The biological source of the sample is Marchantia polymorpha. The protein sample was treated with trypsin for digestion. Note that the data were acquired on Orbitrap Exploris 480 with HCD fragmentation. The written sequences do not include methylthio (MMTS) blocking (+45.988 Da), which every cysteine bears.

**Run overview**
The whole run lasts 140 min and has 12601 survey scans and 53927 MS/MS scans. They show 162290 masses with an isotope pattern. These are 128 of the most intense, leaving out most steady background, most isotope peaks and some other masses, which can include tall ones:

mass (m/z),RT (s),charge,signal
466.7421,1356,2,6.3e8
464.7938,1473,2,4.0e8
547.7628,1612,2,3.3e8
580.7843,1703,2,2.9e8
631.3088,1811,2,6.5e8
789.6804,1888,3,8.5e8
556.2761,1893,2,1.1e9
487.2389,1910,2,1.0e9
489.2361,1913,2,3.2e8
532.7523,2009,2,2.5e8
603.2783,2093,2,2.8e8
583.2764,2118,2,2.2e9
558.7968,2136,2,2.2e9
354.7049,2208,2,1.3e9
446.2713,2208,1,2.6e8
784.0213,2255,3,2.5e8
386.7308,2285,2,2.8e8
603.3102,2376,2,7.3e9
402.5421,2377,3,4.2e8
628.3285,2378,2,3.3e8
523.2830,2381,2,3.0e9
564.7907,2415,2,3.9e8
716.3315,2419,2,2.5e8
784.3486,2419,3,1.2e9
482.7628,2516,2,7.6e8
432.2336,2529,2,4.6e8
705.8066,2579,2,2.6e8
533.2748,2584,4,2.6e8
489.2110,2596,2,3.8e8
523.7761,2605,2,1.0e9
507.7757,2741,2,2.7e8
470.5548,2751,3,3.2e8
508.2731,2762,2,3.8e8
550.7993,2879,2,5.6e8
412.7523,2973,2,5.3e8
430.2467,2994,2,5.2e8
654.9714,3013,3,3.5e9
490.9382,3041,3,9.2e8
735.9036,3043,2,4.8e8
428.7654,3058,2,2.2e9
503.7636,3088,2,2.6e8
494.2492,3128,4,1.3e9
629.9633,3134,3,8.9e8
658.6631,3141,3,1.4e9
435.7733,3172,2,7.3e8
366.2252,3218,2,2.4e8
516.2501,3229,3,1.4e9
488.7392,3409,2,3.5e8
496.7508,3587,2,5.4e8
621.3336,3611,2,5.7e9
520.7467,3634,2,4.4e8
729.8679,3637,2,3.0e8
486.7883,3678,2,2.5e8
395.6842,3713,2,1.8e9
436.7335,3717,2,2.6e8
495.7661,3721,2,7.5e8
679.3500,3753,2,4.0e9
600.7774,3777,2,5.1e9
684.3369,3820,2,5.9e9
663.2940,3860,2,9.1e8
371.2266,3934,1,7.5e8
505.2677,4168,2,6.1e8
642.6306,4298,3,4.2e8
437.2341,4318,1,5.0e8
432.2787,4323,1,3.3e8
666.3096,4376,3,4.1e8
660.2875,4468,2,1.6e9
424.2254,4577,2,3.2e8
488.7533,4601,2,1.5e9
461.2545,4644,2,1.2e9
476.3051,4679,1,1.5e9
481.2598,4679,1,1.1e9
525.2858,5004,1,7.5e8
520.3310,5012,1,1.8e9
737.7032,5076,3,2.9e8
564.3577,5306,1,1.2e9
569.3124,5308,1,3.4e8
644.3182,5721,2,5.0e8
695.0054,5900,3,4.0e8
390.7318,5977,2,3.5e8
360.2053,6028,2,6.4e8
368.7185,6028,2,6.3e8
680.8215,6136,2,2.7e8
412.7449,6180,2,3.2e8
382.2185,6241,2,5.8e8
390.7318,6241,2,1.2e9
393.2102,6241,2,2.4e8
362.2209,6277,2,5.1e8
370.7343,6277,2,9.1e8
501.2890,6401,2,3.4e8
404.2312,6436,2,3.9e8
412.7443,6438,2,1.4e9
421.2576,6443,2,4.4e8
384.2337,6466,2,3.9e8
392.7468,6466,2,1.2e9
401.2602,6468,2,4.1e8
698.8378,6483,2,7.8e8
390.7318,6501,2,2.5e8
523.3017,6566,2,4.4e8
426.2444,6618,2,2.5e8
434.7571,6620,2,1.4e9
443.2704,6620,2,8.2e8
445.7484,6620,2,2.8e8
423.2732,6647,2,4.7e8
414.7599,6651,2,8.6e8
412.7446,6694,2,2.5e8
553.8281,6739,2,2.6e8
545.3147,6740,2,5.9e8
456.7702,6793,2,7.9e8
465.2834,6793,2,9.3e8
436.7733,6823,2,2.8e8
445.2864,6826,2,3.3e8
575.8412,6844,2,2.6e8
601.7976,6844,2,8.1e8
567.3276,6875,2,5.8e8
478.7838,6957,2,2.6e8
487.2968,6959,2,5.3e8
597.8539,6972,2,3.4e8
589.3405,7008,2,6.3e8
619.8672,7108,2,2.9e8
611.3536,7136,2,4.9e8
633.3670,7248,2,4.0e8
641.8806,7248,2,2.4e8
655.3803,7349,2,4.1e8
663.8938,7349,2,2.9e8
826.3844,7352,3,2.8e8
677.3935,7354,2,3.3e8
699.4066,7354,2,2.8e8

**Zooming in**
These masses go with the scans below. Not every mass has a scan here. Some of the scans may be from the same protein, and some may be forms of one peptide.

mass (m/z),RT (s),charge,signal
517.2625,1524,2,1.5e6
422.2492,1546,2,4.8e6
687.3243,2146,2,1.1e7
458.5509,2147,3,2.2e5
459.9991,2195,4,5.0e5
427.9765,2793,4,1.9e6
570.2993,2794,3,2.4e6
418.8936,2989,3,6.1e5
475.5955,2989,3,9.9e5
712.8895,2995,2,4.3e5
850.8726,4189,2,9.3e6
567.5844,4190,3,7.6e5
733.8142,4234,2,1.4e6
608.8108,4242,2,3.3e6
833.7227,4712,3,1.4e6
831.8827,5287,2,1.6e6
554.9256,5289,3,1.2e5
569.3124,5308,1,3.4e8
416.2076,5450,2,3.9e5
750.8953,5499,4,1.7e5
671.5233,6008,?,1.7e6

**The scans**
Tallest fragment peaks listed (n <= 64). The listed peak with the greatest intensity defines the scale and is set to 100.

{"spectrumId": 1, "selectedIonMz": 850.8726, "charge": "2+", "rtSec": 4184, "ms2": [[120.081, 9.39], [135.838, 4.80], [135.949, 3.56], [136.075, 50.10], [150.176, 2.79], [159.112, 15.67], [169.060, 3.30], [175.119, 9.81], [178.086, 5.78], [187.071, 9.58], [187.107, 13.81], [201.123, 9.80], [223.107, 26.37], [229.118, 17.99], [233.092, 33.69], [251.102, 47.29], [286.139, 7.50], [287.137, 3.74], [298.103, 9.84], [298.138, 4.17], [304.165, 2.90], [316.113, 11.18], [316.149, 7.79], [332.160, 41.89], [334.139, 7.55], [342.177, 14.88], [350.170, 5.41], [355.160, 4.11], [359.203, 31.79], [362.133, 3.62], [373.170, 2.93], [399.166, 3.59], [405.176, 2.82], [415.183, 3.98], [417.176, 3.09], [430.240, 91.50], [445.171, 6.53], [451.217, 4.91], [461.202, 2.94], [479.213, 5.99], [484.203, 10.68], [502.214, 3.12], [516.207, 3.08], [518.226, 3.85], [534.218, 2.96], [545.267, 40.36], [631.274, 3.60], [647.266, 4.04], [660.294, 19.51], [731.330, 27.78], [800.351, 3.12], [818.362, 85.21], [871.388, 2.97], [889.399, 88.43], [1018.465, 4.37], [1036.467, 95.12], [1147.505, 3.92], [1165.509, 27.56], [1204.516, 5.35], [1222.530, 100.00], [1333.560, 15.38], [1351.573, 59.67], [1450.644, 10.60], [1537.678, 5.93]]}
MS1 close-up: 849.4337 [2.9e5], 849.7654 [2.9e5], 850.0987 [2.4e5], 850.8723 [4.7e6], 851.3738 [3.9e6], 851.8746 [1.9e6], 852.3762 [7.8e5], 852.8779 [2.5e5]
Matched peaks: 175.119 y1, 359.203 y3, 430.240 y4, 545.267 y5, 660.294 y6, 731.330 y7, 818.362 y8, 889.399 y9, 1036.467 y10, 1165.509 y11, 1222.530 y12, 1351.573 y13, 1450.644 y14, 1537.678 y15, 251.102 b2, 350.170 b3, 479.213 b4, 342.177 y3-17, 800.351 y8-18, 871.388 y9-18, 1018.465 y10-18, 1147.505 y11-18, 1204.516 y12-18, 1333.560 y13-18, 233.092 b2-18, 332.160 b3-18, 461.202 b4-18, 518.226 b5-18, 647.266 b6-18, 223.107 a2, 451.217 a4, 159.112 int SV-28, 169.060 int EG-18, 187.071 int EG, 187.107 int SV, 201.123 int VE-28, 229.118 int VE, 286.139 int VEG, 298.103 int EGE-18, 298.138 int SVE-18, 316.113 int EGE, 316.149 int SVE, 334.139 int GEF, 373.170 int SVEG, 405.176 int GEFA, 415.183 int VEGE, 120.081 Imm-F, 136.075 Imm-Y
Sequence: YSVEGEFASADDAPSR (confidence 0.99)
From: Uncharacterized protein (Mp_4g15120, A0AAF6BA33)

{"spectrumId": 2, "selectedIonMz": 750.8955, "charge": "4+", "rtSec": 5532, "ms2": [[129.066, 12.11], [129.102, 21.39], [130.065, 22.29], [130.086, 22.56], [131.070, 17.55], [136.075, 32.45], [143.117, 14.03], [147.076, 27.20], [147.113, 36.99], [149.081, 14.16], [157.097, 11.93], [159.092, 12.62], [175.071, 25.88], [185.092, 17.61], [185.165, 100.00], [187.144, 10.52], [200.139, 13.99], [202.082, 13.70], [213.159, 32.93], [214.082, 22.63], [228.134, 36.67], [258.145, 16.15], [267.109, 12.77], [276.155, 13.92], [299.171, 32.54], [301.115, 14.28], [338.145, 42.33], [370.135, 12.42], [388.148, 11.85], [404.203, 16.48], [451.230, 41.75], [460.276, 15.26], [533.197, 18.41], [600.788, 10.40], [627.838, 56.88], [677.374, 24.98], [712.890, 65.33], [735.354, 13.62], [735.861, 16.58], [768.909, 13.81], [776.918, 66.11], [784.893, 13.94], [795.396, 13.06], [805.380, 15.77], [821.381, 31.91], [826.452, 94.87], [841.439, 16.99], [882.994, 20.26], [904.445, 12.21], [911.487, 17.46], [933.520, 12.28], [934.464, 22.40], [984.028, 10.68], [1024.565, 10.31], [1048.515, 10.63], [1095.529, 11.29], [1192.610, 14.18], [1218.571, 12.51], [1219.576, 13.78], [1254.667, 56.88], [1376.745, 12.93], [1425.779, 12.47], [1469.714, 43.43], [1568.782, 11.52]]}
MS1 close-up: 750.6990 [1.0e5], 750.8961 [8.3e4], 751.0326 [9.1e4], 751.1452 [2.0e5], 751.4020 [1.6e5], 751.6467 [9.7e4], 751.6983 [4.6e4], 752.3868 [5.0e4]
Matched peaks: 147.113 y1, 276.155 y2, 460.276 y4, 1254.667 y11, 627.838 y11^2+, 677.374 y12^2+, 712.890 y13^2+, 776.918 y14^2+, 826.452 y15^2+, 882.994 y16^2+, 933.520 y17^2+, 338.145 b3, 451.230 b4, 821.381 b8, 934.464 b9, 1048.515 b10, 129.102 y1-18, 130.086 y1-17, 258.145 y2-18, 1218.571 b12-18, 185.165 int IV-28, 200.139 int LN-28, 202.082 int NS, 213.159 int IV, 228.134 int LN, 267.109 int EH, 299.171 int VQA, 1219.576 b12-18 13C
Sequence: AEHLPESGLNSTIVQAVPERPISDALEK (confidence 0.99)
From: Uncharacterized protein (Mp_4g15120, A0AAF6BA33)

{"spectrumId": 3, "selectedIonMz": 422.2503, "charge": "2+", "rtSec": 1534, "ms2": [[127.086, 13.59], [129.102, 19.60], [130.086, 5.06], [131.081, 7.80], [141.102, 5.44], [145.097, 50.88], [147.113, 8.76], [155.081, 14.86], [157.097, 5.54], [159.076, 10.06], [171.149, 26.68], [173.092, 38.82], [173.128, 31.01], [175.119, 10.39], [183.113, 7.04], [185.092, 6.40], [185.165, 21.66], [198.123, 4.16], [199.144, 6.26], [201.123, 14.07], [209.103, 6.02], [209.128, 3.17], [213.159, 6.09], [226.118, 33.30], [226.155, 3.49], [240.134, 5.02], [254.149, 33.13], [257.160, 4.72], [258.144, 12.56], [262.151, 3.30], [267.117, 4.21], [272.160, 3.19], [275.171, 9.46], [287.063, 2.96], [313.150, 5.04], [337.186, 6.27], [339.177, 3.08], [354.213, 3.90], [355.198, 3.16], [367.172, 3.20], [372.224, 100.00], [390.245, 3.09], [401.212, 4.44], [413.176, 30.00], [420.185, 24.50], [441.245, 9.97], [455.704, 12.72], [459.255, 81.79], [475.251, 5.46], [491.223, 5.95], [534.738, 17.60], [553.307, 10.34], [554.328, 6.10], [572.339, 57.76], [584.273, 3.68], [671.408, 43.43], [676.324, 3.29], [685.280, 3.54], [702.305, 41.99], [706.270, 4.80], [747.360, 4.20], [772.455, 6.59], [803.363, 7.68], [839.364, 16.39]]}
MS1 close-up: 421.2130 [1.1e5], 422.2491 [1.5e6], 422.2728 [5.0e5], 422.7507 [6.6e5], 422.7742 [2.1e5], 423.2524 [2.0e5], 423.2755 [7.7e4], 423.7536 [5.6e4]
Matched peaks: 147.113 y1, 275.171 y2, 372.224 y3, 459.255 y4, 572.339 y5, 671.408 y6, 772.455 y7, 173.092 b2, 272.160 b3, 129.102 y1-18, 130.086 y1-17, 257.160 y2-18, 258.144 y2-17, 354.213 y3-18, 355.198 y3-17, 441.245 y4-18, 554.328 y5-18, 155.081 b2-18, 254.149 b3-18, 145.097 a2, 157.097 int SP-28, 173.128 int TV-28, 183.113 int TV-18, 185.092 int SP, 185.165 int VI-28, 198.123 int PQ-28, 201.123 int TV, 213.159 int VI, 226.118 int PQ, 313.150 int SPQ
Sequence: ATVISPQK (confidence 0.99)
From: Uncharacterized protein (Mp_4g15120, A0AAF6BA33)

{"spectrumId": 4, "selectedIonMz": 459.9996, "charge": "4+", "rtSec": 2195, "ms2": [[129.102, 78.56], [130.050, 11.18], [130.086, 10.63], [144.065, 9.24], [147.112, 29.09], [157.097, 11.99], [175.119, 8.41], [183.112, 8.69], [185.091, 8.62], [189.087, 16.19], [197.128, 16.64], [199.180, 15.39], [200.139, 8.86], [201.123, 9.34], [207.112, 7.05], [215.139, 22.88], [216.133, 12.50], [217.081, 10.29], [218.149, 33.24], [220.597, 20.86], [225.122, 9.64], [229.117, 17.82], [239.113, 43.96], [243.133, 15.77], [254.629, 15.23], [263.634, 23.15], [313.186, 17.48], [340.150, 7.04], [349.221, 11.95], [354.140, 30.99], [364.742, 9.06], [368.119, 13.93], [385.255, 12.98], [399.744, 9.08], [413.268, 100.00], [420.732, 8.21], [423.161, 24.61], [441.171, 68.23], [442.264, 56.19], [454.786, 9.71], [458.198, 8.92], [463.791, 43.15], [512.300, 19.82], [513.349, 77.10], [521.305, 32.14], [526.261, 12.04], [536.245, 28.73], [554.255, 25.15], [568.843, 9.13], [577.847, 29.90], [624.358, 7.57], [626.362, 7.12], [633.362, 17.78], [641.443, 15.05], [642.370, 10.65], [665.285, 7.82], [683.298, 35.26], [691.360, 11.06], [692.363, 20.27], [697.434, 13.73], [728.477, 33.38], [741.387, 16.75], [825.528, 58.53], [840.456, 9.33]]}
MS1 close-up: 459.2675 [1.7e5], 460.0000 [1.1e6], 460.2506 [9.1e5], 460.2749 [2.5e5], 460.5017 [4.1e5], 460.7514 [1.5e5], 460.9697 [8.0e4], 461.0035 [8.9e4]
Matched peaks: 147.112 y1, 513.349 y4, 641.443 y5, 728.477 y6, 364.742 y6^2+, 825.528 y7, 413.268 y7^2+, 463.791 y8^2+, 521.305 y9^2+, 577.847 y10^2+, 642.370 y11^2+, 239.113 b2, 354.140 b3, 441.171 b4, 554.255 b5, 683.298 b6, 129.102 y1-18, 130.086 y1-17, 200.139 y3-17^2+, 454.786 y8-18^2+, 512.300 y9-18^2+, 568.843 y10-18^2+, 633.362 y11-18^2+, 423.161 b4-18, 536.245 b5-18, 665.285 b6-18, 526.261 a5, 157.097 int PS-28, 183.112 int SI-18, 185.091 int PS, 189.087 int DT-28, 201.123 int SI, 215.139 int IE-28, 216.133 int SK, 217.081 int DT, 225.122 int IE-18, 229.117 int LD, 243.133 int IE, 313.186 int PSK
Sequence: THDSIELDTPSKPLRK (confidence 0.99)
From: Uncharacterized protein (Mp_4g15120, A0AAF6BA33)

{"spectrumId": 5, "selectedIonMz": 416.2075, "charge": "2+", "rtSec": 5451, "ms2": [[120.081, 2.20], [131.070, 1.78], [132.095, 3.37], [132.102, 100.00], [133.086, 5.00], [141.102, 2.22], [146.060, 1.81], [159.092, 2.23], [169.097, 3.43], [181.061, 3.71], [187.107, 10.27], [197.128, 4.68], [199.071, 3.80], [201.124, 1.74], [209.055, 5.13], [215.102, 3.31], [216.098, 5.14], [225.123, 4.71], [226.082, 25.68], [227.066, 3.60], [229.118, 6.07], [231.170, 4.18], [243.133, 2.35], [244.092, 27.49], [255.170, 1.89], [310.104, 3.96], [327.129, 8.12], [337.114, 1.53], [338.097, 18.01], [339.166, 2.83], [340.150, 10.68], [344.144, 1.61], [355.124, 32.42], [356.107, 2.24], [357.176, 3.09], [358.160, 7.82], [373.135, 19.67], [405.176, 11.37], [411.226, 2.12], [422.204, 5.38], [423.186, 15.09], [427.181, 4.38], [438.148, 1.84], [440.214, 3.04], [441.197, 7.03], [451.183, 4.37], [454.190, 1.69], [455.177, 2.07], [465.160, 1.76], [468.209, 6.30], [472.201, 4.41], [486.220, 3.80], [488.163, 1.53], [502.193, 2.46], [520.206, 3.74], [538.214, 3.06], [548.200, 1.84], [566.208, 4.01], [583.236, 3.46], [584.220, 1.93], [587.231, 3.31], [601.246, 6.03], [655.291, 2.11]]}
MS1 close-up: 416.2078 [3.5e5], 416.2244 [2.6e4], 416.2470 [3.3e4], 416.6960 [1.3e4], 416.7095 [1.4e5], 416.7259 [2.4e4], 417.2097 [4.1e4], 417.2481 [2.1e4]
Matched peaks: 132.102 y1, 231.170 y2, 244.092 b2, 373.135 b3, 486.220 b4, 601.246 b5, 226.082 b2-18, 227.066 b2-17, 355.124 b3-18, 356.107 b3-17, 468.209 b4-18, 583.236 b5-18, 584.220 b5-17, 216.098 a2, 187.107 int DV-28, 201.124 int LD-28, 215.102 int DV, 225.123 int EL-18, 229.118 int LD, 243.133 int EL, 339.166 int NEL-18, 340.150 int ELD-18, 357.176 int NEL, 358.160 int ELD, 472.201 int NELD
Sequence: ENELDVL (confidence 0.95)
From: Uncharacterized protein (Mp_4g15120, A0AAF6BA33)

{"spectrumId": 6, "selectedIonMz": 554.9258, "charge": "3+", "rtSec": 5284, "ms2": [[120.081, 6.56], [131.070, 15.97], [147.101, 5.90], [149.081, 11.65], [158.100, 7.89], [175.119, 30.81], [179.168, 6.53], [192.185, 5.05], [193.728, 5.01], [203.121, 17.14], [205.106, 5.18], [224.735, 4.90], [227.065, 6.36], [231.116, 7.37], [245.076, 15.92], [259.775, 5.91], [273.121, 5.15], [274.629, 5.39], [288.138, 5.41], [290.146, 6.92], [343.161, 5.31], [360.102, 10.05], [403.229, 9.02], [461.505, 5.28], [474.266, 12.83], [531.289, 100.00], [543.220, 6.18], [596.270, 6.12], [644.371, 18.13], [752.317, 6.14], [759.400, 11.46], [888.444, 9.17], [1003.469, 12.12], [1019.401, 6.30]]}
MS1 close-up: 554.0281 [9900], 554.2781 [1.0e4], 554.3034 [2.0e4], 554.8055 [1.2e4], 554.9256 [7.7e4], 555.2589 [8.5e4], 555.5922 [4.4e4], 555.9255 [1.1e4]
Matched peaks: 175.119 y1, 290.146 y2, 403.229 y3, 474.266 y4, 531.289 y5, 644.371 y6, 759.400 y7, 888.444 y8, 1003.469 y9, 231.116 b2, 288.138 b3, 1019.401 b10, 273.121 y2-17, 543.220 b6-18, 203.121 a2, 227.065 int DE-18, 245.076 int DE, 343.161 int VGAD, 360.102 int DED
Sequence: MVGADSVDEDLGALDR (confidence 0.99)
From: Uncharacterized protein (Mp_4g15120, A0AAF6BA33)

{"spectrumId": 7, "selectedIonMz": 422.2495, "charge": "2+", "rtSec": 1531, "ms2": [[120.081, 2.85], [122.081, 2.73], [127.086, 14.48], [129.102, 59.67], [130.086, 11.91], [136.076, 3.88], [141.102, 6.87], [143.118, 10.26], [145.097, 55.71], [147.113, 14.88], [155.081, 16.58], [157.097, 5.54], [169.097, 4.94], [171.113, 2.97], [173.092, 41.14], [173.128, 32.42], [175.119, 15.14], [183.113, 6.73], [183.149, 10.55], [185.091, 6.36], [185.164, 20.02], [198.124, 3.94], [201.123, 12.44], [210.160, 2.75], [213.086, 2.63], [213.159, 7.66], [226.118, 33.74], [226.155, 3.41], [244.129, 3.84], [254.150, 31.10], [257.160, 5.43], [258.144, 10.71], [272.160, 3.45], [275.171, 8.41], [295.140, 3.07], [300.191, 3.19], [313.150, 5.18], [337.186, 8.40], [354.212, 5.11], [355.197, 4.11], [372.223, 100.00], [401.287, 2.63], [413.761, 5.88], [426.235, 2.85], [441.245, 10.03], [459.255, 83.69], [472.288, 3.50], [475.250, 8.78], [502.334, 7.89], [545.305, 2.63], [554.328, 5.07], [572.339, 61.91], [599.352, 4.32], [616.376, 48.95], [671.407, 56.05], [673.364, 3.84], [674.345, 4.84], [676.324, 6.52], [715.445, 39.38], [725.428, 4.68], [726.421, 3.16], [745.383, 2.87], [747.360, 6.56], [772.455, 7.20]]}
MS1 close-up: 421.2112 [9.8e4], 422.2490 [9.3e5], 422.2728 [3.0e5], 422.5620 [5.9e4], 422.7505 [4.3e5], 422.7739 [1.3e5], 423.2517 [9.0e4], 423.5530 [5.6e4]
Same precursor as scan 3 and at about the same time. The peaks in common include scan 3's b3, y1, y2, y3, y4, y5, y6 and y7.
Matched peaks: 147.113 y1, 275.171 y2, 372.223 y3, 459.255 y4, 572.339 y5, 671.407 y6, 772.455 y7, 173.092 b2, 272.160 b3, 129.102 y1-18, 130.086 y1-17, 257.160 y2-18, 258.144 y2-17, 354.212 y3-18, 355.197 y3-17, 441.245 y4-18, 554.328 y5-18, 155.081 b2-18, 254.150 b3-18, 145.097 a2, 157.097 int SP-28, 173.128 int TV-28, 183.113 int TV-18, 185.091 int SP, 185.164 int VI-28, 198.124 int PQ-28, 201.123 int TV, 213.159 int VI, 226.118 int PQ, 295.140 int SPQ-18, 300.191 int VIS, 313.150 int SPQ, 426.235 int ISPQ
Sequence: ATVISPQK (confidence 0.99)
From: Uncharacterized protein (Mp_4g15120, A0AAF6BA33)

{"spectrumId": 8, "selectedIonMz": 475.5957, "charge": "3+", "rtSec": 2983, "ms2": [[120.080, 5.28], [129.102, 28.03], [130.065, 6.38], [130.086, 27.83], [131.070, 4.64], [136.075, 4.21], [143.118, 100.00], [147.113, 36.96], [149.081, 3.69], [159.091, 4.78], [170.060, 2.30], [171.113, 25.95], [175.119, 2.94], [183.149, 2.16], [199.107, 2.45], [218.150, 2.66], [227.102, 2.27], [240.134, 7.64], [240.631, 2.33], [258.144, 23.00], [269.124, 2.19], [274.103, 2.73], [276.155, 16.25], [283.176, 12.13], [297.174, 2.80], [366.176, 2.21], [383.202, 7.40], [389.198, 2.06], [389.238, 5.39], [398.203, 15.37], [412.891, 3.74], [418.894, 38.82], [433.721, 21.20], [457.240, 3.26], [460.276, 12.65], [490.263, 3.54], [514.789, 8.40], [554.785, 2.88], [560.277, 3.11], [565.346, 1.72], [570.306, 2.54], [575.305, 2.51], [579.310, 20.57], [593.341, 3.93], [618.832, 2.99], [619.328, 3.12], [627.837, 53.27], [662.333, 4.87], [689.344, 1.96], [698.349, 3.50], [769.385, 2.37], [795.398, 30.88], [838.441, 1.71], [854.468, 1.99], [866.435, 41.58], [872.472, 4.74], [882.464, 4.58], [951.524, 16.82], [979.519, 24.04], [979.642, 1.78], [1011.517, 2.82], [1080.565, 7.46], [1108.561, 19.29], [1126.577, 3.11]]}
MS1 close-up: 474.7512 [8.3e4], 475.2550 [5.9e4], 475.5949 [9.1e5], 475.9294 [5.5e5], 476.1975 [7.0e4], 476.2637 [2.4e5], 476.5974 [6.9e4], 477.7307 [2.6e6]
Against scan 2, the neutral mass is about 1575.79 Da lighter. Recurring here: scan 2's y1, y2, y4 and y11^2+.
Matched peaks: 147.113 y1, 276.155 y2, 389.238 y3, 460.276 y4, 575.305 y5, 662.333 y6, 872.472 y8, 514.789 y9^2+, 579.310 y10^2+, 627.837 y11^2+, 418.894 y11^3+, 171.113 b2, 129.102 y1-18, 130.086 y1-17, 258.144 y2-18, 854.468 y8-18, 570.306 y10-18^2+, 618.832 y11-18^2+, 619.328 y11-17^2+, 143.118 a2, 199.107 int PE-28, 227.102 int PE, 274.103 int SDA, 383.202 int PER, 593.341 int PERPI
Sequence: AVPERPISDALEK (confidence 0.99)
From: Uncharacterized protein (Mp_4g15120, A0AAF6BA33)

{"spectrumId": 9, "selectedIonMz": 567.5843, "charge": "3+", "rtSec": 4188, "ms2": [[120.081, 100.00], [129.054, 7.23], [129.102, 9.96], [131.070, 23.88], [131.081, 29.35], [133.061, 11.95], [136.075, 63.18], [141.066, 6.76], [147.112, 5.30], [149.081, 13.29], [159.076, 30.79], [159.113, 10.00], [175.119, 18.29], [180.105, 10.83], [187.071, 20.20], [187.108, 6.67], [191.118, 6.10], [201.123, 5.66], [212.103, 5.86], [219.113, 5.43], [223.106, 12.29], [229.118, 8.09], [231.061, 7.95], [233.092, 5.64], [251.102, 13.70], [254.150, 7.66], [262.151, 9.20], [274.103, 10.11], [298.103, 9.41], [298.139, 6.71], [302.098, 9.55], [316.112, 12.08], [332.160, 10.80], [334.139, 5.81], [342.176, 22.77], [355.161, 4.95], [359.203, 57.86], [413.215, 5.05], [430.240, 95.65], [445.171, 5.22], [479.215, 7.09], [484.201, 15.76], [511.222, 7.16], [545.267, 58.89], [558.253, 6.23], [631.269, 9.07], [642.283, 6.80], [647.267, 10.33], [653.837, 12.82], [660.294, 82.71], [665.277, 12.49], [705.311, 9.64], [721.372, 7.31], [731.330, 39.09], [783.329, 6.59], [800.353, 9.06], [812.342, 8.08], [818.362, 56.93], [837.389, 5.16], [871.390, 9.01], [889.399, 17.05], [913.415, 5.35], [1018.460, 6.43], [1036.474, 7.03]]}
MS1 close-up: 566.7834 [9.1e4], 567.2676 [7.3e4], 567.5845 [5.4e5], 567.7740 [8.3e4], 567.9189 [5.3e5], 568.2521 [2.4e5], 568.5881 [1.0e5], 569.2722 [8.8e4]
The same neutral mass as scan 1, at another charge and at about the same time. Recurring here: scan 1's y3, y4, y5, y6, y7, y8, y9 and y10.
Matched peaks: 175.119 y1, 262.151 y2, 359.203 y3, 180.105 y3^2+, 430.240 y4, 545.267 y5, 660.294 y6, 731.330 y7, 818.362 y8, 889.399 y9, 1036.474 y10, 251.102 b2, 479.215 b4, 665.277 b6, 812.342 b7, 342.176 y3-17, 413.215 y4-17, 642.283 y6-18, 800.353 y8-18, 871.390 y9-18, 1018.460 y10-18, 233.092 b2-18, 332.160 b3-18, 647.267 b6-18, 223.106 a2, 131.081 int AS-28, 141.066 int AS-18, 159.076 int AS, 159.113 int SV-28, 187.071 int EG, 187.108 int SV, 191.118 int FA-28, 201.123 int VE-28, 219.113 int FA, 229.118 int VE, 231.061 int DD, 274.103 int SAD, 298.103 int EGE-18, 302.098 int ADD, 316.112 int EGE, 334.139 int GEF, 120.081 Imm-F, 136.075 Imm-Y
Sequence: YSVEGEFASADDAPSR (confidence 0.99)
From: Uncharacterized protein (Mp_4g15120, A0AAF6BA33)

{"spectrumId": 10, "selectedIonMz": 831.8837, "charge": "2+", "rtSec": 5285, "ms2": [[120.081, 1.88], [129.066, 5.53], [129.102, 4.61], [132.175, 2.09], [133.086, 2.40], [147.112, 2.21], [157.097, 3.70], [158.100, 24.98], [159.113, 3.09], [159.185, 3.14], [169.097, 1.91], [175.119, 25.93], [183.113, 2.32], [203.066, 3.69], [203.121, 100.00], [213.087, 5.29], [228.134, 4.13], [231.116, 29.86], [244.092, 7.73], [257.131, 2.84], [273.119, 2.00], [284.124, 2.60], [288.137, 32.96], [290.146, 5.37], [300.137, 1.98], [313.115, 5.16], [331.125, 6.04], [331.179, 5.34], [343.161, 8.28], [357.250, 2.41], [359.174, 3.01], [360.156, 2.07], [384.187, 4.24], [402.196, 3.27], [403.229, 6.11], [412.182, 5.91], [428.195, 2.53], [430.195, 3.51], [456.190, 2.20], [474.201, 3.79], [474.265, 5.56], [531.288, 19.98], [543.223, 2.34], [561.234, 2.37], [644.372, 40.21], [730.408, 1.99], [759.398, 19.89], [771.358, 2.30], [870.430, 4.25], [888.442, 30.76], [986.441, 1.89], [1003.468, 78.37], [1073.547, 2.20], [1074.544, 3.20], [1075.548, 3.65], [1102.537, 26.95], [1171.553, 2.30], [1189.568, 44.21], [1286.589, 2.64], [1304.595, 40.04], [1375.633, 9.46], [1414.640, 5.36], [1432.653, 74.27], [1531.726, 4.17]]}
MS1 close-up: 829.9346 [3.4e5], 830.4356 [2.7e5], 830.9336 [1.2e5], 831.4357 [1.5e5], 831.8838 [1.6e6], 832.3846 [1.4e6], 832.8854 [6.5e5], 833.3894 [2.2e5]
The same neutral mass as scan 6, in a different charge state and at about the same time. Recurring here: that scan's y2, y3, y4, y5, y6, y7, y8 and y9.
Matched peaks: 175.119 y1, 290.146 y2, 403.229 y3, 474.265 y4, 531.288 y5, 644.372 y6, 759.398 y7, 888.442 y8, 1003.468 y9, 1102.537 y10, 1189.568 y11, 1304.595 y12, 1375.633 y13, 1432.653 y14, 1531.726 y15, 231.116 b2, 288.137 b3, 359.174 b4, 474.201 b5, 561.234 b6, 273.119 y2-17, 870.430 y8-18, 986.441 y9-17, 1171.553 y11-18, 1286.589 y12-18, 1414.640 y14-18, 456.190 b5-18, 543.223 b6-18, 203.121 a2, 331.179 a4, 129.066 int GA, 129.102 int VG-28, 157.097 int VG, 203.066 int DS, 228.134 int VGA, 244.092 int GAD, 331.125 int GADS, 343.161 int VGAD
Sequence: MVGADSVDEDLGALDR (confidence 0.99)
From: Uncharacterized protein (Mp_4g15120, A0AAF6BA33)

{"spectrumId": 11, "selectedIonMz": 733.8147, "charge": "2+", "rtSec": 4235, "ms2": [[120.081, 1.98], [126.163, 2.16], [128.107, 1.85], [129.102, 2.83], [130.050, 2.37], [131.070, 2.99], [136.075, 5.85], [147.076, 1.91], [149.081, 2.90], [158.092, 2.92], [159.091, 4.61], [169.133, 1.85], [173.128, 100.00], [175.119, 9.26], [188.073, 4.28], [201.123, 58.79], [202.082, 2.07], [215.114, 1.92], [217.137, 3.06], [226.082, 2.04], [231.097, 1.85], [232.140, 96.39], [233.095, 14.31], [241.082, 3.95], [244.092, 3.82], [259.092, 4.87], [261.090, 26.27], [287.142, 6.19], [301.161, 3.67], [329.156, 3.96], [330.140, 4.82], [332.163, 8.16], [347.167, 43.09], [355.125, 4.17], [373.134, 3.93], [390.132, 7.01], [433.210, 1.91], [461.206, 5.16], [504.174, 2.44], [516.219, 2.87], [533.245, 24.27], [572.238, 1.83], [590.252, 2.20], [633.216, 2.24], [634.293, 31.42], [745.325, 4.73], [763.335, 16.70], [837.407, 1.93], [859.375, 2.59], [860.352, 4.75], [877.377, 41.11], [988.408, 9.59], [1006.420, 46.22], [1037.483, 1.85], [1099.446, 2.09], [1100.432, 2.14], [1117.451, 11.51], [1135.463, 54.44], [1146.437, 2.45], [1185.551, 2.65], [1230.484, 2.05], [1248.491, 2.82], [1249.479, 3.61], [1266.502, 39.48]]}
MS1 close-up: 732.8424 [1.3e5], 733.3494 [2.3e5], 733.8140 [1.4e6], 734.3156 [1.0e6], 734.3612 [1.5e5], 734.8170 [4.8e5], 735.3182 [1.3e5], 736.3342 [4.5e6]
Matched peaks: 175.119 y1, 232.140 y2, 347.167 y3, 533.245 y4, 634.293 y5, 763.335 y6, 877.377 y7, 1006.420 y8, 1135.463 y9, 1266.502 y10, 201.123 b2, 332.163 b3, 461.206 b4, 590.252 b5, 158.092 y1-17, 215.114 y2-17, 329.156 y3-18, 330.140 y3-17, 516.219 y4-17, 745.325 y6-18, 859.375 y7-18, 860.352 y7-17, 988.408 y8-18, 1117.451 y9-18, 1248.491 y10-18, 1249.479 y10-17, 572.238 b5-18, 173.128 a2, 433.210 a4, 226.082 int EN-18, 231.097 int ET, 233.095 int ME-28, 241.082 int EE-18, 244.092 int EN, 259.092 int EE, 261.090 int ME, 355.125 int EEN-18, 373.134 int EEN, 390.132 int MEE, 504.174 int MEEN, 159.091 Imm-W
Sequence: SLMEENETWN(deam)GR (confidence 0.99)
From: Uncharacterized protein (Mp_4g15120, A0AAF6BA33)

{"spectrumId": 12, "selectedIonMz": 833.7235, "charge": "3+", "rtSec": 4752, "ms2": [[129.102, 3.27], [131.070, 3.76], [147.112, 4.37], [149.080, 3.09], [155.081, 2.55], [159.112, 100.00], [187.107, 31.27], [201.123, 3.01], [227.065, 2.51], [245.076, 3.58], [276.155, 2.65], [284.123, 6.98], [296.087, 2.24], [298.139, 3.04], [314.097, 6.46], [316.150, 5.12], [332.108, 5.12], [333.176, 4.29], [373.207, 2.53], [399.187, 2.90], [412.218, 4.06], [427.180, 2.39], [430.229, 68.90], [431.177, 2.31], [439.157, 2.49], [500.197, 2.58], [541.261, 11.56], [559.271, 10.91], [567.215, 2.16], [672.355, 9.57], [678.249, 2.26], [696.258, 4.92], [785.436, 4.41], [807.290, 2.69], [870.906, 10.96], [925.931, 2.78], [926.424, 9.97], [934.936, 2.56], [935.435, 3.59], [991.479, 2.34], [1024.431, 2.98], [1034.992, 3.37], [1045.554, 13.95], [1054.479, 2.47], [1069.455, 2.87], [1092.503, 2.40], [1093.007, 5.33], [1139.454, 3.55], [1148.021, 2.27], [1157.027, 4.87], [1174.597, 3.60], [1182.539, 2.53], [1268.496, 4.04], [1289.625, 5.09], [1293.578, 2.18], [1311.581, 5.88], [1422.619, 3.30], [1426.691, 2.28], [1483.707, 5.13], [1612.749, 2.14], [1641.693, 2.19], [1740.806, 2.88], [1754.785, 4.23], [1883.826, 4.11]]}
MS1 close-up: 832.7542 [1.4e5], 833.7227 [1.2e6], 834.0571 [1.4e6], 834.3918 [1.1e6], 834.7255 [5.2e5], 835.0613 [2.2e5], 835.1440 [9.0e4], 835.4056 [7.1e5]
Matched peaks: 147.112 y1, 276.155 y2, 333.176 y3, 430.229 y4, 559.271 y5, 672.355 y6, 785.436 y7, 1045.554 y9, 1174.597 y10, 1289.625 y11, 1426.691 y12, 1483.707 y13, 1612.749 y14, 1740.806 y16, 870.906 y16^2+, 934.936 y17^2+, 991.479 y18^2+, 1034.992 y19^2+, 1092.503 y20^2+, 1157.027 y21^2+, 187.107 b2, 316.150 b3, 431.177 b4, 129.102 y1-18, 412.218 y4-18, 541.261 y5-18, 925.931 y17-18^2+, 926.424 y17-17^2+, 1148.021 y21-18^2+, 298.139 b3-18, 500.197 b5-18, 159.112 a2, 155.081 int PG, 201.123 int SL, 227.065 int ED-18, 245.076 int ED, 284.123 int EPG, 314.097 int EDS-18, 332.108 int EDS, 439.157 int EGHD, 935.435 y17^2+ 13C, 1093.007 y20^2+ 13C
Sequence: SVEDSLQGAEGHDEPYIIEPGEK (confidence 0.99)
From: Uncharacterized protein (Mp_4g15120, A0AAF6BA33)

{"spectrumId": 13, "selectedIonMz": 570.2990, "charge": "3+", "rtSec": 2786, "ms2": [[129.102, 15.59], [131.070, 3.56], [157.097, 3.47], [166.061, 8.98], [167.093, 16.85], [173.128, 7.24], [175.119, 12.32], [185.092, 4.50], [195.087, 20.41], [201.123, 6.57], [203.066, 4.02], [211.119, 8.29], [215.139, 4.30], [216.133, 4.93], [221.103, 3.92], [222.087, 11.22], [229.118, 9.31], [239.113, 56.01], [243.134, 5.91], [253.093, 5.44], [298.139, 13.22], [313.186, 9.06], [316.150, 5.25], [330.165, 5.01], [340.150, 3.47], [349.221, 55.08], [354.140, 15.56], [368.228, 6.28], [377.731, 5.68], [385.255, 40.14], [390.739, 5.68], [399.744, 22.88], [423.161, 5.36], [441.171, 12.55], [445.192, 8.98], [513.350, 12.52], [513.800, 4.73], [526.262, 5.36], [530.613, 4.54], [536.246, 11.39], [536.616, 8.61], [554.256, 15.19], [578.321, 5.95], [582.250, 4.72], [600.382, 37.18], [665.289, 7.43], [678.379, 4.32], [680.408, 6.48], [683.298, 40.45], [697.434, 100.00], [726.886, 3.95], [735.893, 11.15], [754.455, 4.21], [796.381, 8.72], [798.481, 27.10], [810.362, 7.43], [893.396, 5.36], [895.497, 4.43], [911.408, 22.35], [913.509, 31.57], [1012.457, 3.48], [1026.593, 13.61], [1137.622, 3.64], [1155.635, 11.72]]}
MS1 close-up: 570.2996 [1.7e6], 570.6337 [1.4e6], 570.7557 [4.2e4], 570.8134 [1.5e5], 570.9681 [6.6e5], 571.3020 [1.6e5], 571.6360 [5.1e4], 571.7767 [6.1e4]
Against scan 4, the neutral mass is about 128.09 Da lighter. The peaks in common include that scan's b2, b3, b4, b5 and b6. Shifted by that mass, divided by the ion's charge: scan 4's y4 to 385.255 (y3 here), y5 to 513.350 (y4 here), y6 to 600.382 (y5 here), y7 to 697.434 (y6 here), y7^2+ to 349.221 (y6^2+ here).
Matched peaks: 175.119 y1, 385.255 y3, 513.350 y4, 600.382 y5, 697.434 y6, 349.221 y6^2+, 798.481 y7, 399.744 y7^2+, 913.509 y8, 1026.593 y9, 513.800 y9^2+, 1155.635 y10, 578.321 y10^2+, 678.379 y12^2+, 735.893 y13^2+, 536.616 y14^3+, 239.113 b2, 354.140 b3, 441.171 b4, 554.256 b5, 683.298 b6, 796.381 b7, 911.408 b8, 1012.457 b9, 368.228 y3-17, 680.408 y6-17, 390.739 y7-18^2+, 895.497 y8-18, 1137.622 y10-18, 726.886 y13-18^2+, 221.103 b2-18, 423.161 b4-18, 536.246 b5-18, 665.289 b6-18, 893.396 b8-18, 211.119 a2, 526.262 a5, 157.097 int PS-28, 173.128 int SI-28, 185.092 int PS, 201.123 int SI, 203.066 int DS, 215.139 int IE-28, 216.133 int SK, 229.118 int LD, 243.134 int IE, 253.093 int HD, 298.139 int DSI-18, 313.186 int PSK, 316.150 int DSI, 330.165 int SIE, 445.192 int DSIE
Sequence: THDSIELDTPSKPLR (confidence 0.99)
From: Uncharacterized protein (Mp_4g15120, A0AAF6BA33)

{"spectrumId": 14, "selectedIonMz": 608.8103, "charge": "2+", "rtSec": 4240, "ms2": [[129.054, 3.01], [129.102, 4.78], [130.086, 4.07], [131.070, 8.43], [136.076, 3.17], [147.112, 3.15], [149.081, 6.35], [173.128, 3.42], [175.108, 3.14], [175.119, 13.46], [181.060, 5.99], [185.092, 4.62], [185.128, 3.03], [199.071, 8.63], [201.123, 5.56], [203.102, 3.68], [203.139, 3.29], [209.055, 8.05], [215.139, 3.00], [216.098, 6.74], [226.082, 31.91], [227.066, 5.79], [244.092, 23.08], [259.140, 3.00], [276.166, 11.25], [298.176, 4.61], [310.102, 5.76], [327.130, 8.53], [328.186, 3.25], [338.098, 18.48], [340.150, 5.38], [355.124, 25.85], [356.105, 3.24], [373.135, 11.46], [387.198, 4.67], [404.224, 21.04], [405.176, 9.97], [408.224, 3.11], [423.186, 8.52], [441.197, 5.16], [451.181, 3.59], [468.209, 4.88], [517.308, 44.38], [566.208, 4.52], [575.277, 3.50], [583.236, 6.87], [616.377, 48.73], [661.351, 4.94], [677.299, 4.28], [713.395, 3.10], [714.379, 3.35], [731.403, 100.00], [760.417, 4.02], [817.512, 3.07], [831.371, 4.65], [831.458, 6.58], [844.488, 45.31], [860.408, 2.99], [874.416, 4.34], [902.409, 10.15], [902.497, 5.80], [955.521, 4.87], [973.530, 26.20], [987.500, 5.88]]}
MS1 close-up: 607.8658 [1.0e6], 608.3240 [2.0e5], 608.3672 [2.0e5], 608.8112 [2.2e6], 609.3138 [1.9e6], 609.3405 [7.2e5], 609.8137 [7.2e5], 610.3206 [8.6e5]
Against scan 5, this peptide measures about 385.21 Da heavier. Shared peaks include scan 5's b2 and b3. Shifted by that mass: that scan's y1 to 517.308 (y4 here), y2 to 616.377 (y5 here).
Matched peaks: 175.119 y1, 276.166 y2, 404.224 y3, 517.308 y4, 616.377 y5, 731.403 y6, 844.488 y7, 973.530 y8, 244.092 b2, 373.135 b3, 259.140 y2-17, 387.198 y3-17, 713.395 y6-18, 714.379 y6-17, 955.521 y8-18, 226.082 b2-18, 227.066 b2-17, 355.124 b3-18, 356.105 b3-17, 468.209 b4-18, 583.236 b5-18, 216.098 a2, 328.186 int LDV
Sequence: ENELDVLQTR (confidence 0.99)
From: Uncharacterized protein (Mp_4g15120, A0AAF6BA33)
Likely interfering peptide: TTLAAVSDALQK/2 at m/z 609.34, with 147.112 y1, 203.102 b2, 661.351 y6, 760.417 y7, 831.458 y8, 902.497 y9

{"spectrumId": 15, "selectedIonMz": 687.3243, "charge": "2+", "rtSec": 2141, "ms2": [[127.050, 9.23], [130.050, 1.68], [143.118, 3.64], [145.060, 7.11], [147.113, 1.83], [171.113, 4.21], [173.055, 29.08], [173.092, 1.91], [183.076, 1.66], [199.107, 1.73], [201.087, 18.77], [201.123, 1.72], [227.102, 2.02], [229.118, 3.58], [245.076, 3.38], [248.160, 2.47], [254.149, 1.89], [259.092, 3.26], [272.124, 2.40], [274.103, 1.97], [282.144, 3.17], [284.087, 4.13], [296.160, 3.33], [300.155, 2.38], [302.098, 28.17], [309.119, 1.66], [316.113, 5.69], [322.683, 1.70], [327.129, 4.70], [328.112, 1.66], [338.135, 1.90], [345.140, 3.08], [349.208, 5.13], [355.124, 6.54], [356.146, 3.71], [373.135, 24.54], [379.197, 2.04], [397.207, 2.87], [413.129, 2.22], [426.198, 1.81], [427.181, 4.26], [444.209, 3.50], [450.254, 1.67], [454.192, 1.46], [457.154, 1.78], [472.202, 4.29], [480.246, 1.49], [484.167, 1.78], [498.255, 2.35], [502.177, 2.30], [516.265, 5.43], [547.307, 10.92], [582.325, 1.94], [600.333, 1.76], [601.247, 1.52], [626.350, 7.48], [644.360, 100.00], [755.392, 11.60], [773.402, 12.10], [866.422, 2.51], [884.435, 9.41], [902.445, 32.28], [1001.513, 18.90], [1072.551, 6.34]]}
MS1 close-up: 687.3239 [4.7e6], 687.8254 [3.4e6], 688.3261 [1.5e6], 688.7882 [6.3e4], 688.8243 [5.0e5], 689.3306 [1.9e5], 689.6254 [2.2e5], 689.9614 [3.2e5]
Matched peaks: 147.113 y1, 248.160 y2, 349.208 y3, 450.254 y4, 547.307 y5, 644.360 y6, 322.683 y6^2+, 773.402 y7, 902.445 y8, 1001.513 y9, 1072.551 y10, 173.055 b2, 302.098 b3, 373.135 b4, 472.202 b5, 601.247 b6, 626.350 y6-18, 755.392 y7-18, 884.435 y8-18, 284.087 b3-18, 355.124 b4-18, 454.192 b5-18, 145.060 a2, 274.103 a3, 345.140 a4, 444.209 a5, 143.118 int AV-28, 171.113 int AV, 173.092 int EA-28, 183.076 int EA-18, 199.107 int PT, 201.087 int EA, 201.123 int VE-28, 227.102 int EP, 229.118 int VE, 245.076 int DE, 259.092 int EE, 282.144 int EAV-18, 296.160 int PPT, 300.155 int EAV, 316.113 int DEA, 338.135 int EEP-18, 356.146 int EEP, 397.207 int PPTT, 498.255 int PPTTT
Sequence: GDEAVEEPPTTTK (confidence 0.99)
From: Uncharacterized protein (Mp_4g15120, A0AAF6BA33)

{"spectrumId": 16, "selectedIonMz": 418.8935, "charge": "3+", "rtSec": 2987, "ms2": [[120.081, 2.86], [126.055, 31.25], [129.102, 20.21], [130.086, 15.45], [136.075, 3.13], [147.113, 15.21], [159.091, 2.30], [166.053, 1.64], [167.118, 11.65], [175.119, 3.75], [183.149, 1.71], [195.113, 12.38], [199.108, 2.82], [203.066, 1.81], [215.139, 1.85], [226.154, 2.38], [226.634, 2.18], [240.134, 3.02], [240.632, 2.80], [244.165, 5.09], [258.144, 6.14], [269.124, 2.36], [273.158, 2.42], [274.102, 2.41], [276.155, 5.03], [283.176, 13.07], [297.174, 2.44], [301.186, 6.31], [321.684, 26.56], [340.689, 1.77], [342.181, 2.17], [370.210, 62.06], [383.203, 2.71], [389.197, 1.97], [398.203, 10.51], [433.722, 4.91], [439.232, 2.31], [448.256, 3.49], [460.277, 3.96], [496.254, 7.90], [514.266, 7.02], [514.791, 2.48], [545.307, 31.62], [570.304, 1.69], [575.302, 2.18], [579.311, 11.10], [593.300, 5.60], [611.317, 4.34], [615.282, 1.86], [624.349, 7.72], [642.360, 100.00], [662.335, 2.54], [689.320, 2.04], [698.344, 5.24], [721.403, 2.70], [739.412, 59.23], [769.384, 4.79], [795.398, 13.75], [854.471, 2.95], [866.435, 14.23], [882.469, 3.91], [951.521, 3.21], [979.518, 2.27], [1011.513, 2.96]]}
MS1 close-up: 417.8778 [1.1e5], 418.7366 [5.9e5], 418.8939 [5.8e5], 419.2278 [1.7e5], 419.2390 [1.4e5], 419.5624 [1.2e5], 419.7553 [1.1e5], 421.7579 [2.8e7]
Relative to scan 8, this peptide measures about 170.11 Da lighter. The two peak together, so the shorter may have broken off the longer in the ion source. Recurring here: scan 8's y1, y2, y4, y5, y6, y9^2+ and y10^2+.
Matched peaks: 147.113 y1, 276.155 y2, 460.277 y4, 575.302 y5, 662.335 y6, 514.791 y9^2+, 579.311 y10^2+, 383.203 b3, 240.632 b4^2+, 297.174 b5^2+, 340.689 b6^2+, 795.398 b7, 398.203 b7^2+, 866.435 b8, 433.722 b8^2+, 979.518 b9, 129.102 y1-18, 130.086 y1-17, 258.144 y2-18, 570.304 y10-18^2+, 389.197 b7-18^2+, 199.108 a2, 951.521 a9, 274.102 int SDA
Sequence: PERPISDALEK (confidence 0.99)
From: Uncharacterized protein (Mp_4g15120, A0AAF6BA33)

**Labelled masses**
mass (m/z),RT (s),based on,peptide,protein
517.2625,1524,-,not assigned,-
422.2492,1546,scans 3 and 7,ATVISPQK,Uncharacterized protein (A0AAF6BA33)
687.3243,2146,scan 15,GDEAVEEPPTTTK,Uncharacterized protein (A0AAF6BA33)
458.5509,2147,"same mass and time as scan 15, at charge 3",GDEAVEEPPTTTK,Uncharacterized protein (A0AAF6BA33)
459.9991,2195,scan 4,THDSIELDTPSKPLRK,Uncharacterized protein (A0AAF6BA33)
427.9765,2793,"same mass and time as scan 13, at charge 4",THDSIELDTPSKPLR,Uncharacterized protein (A0AAF6BA33)
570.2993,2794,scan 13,THDSIELDTPSKPLR,Uncharacterized protein (A0AAF6BA33)
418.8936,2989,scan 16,PERPISDALEK,Uncharacterized protein (A0AAF6BA33)
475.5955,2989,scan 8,AVPERPISDALEK,Uncharacterized protein (A0AAF6BA33)
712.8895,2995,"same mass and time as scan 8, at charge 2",AVPERPISDALEK,Uncharacterized protein (A0AAF6BA33)
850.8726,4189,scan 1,YSVEGEFASADDAPSR,Uncharacterized protein (A0AAF6BA33)
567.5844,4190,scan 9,YSVEGEFASADDAPSR,Uncharacterized protein (A0AAF6BA33)
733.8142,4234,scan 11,SLMEENETWN(deam)GR,Uncharacterized protein (A0AAF6BA33)
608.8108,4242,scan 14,ENELDVLQTR,Uncharacterized protein (A0AAF6BA33)
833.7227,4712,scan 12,SVEDSLQGAEGHDEPYIIEPGEK,Uncharacterized protein (A0AAF6BA33)
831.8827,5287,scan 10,MVGADSVDEDLGALDR,Uncharacterized protein (A0AAF6BA33)
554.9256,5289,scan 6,MVGADSVDEDLGALDR,Uncharacterized protein (A0AAF6BA33)
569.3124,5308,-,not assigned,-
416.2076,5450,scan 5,ENELDVL,Uncharacterized protein (A0AAF6BA33)
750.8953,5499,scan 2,AEHLPESGLNSTIVQAVPERPISDALEK,Uncharacterized protein (A0AAF6BA33)
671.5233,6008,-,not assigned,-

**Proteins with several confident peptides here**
- Scans 1, 2, 3, 4, 5, 6, 7, 8, 9, 10, 11, 12, 13, 14, 15 and 16: 13 peptides of Uncharacterized protein (Mp_4g15120, A0AAF6BA33). These scans cover residues 819-846, 879-910, 925-947, 955-977, 1006-1017, 1047-1054 and 1067-1082 of its 1483 residues.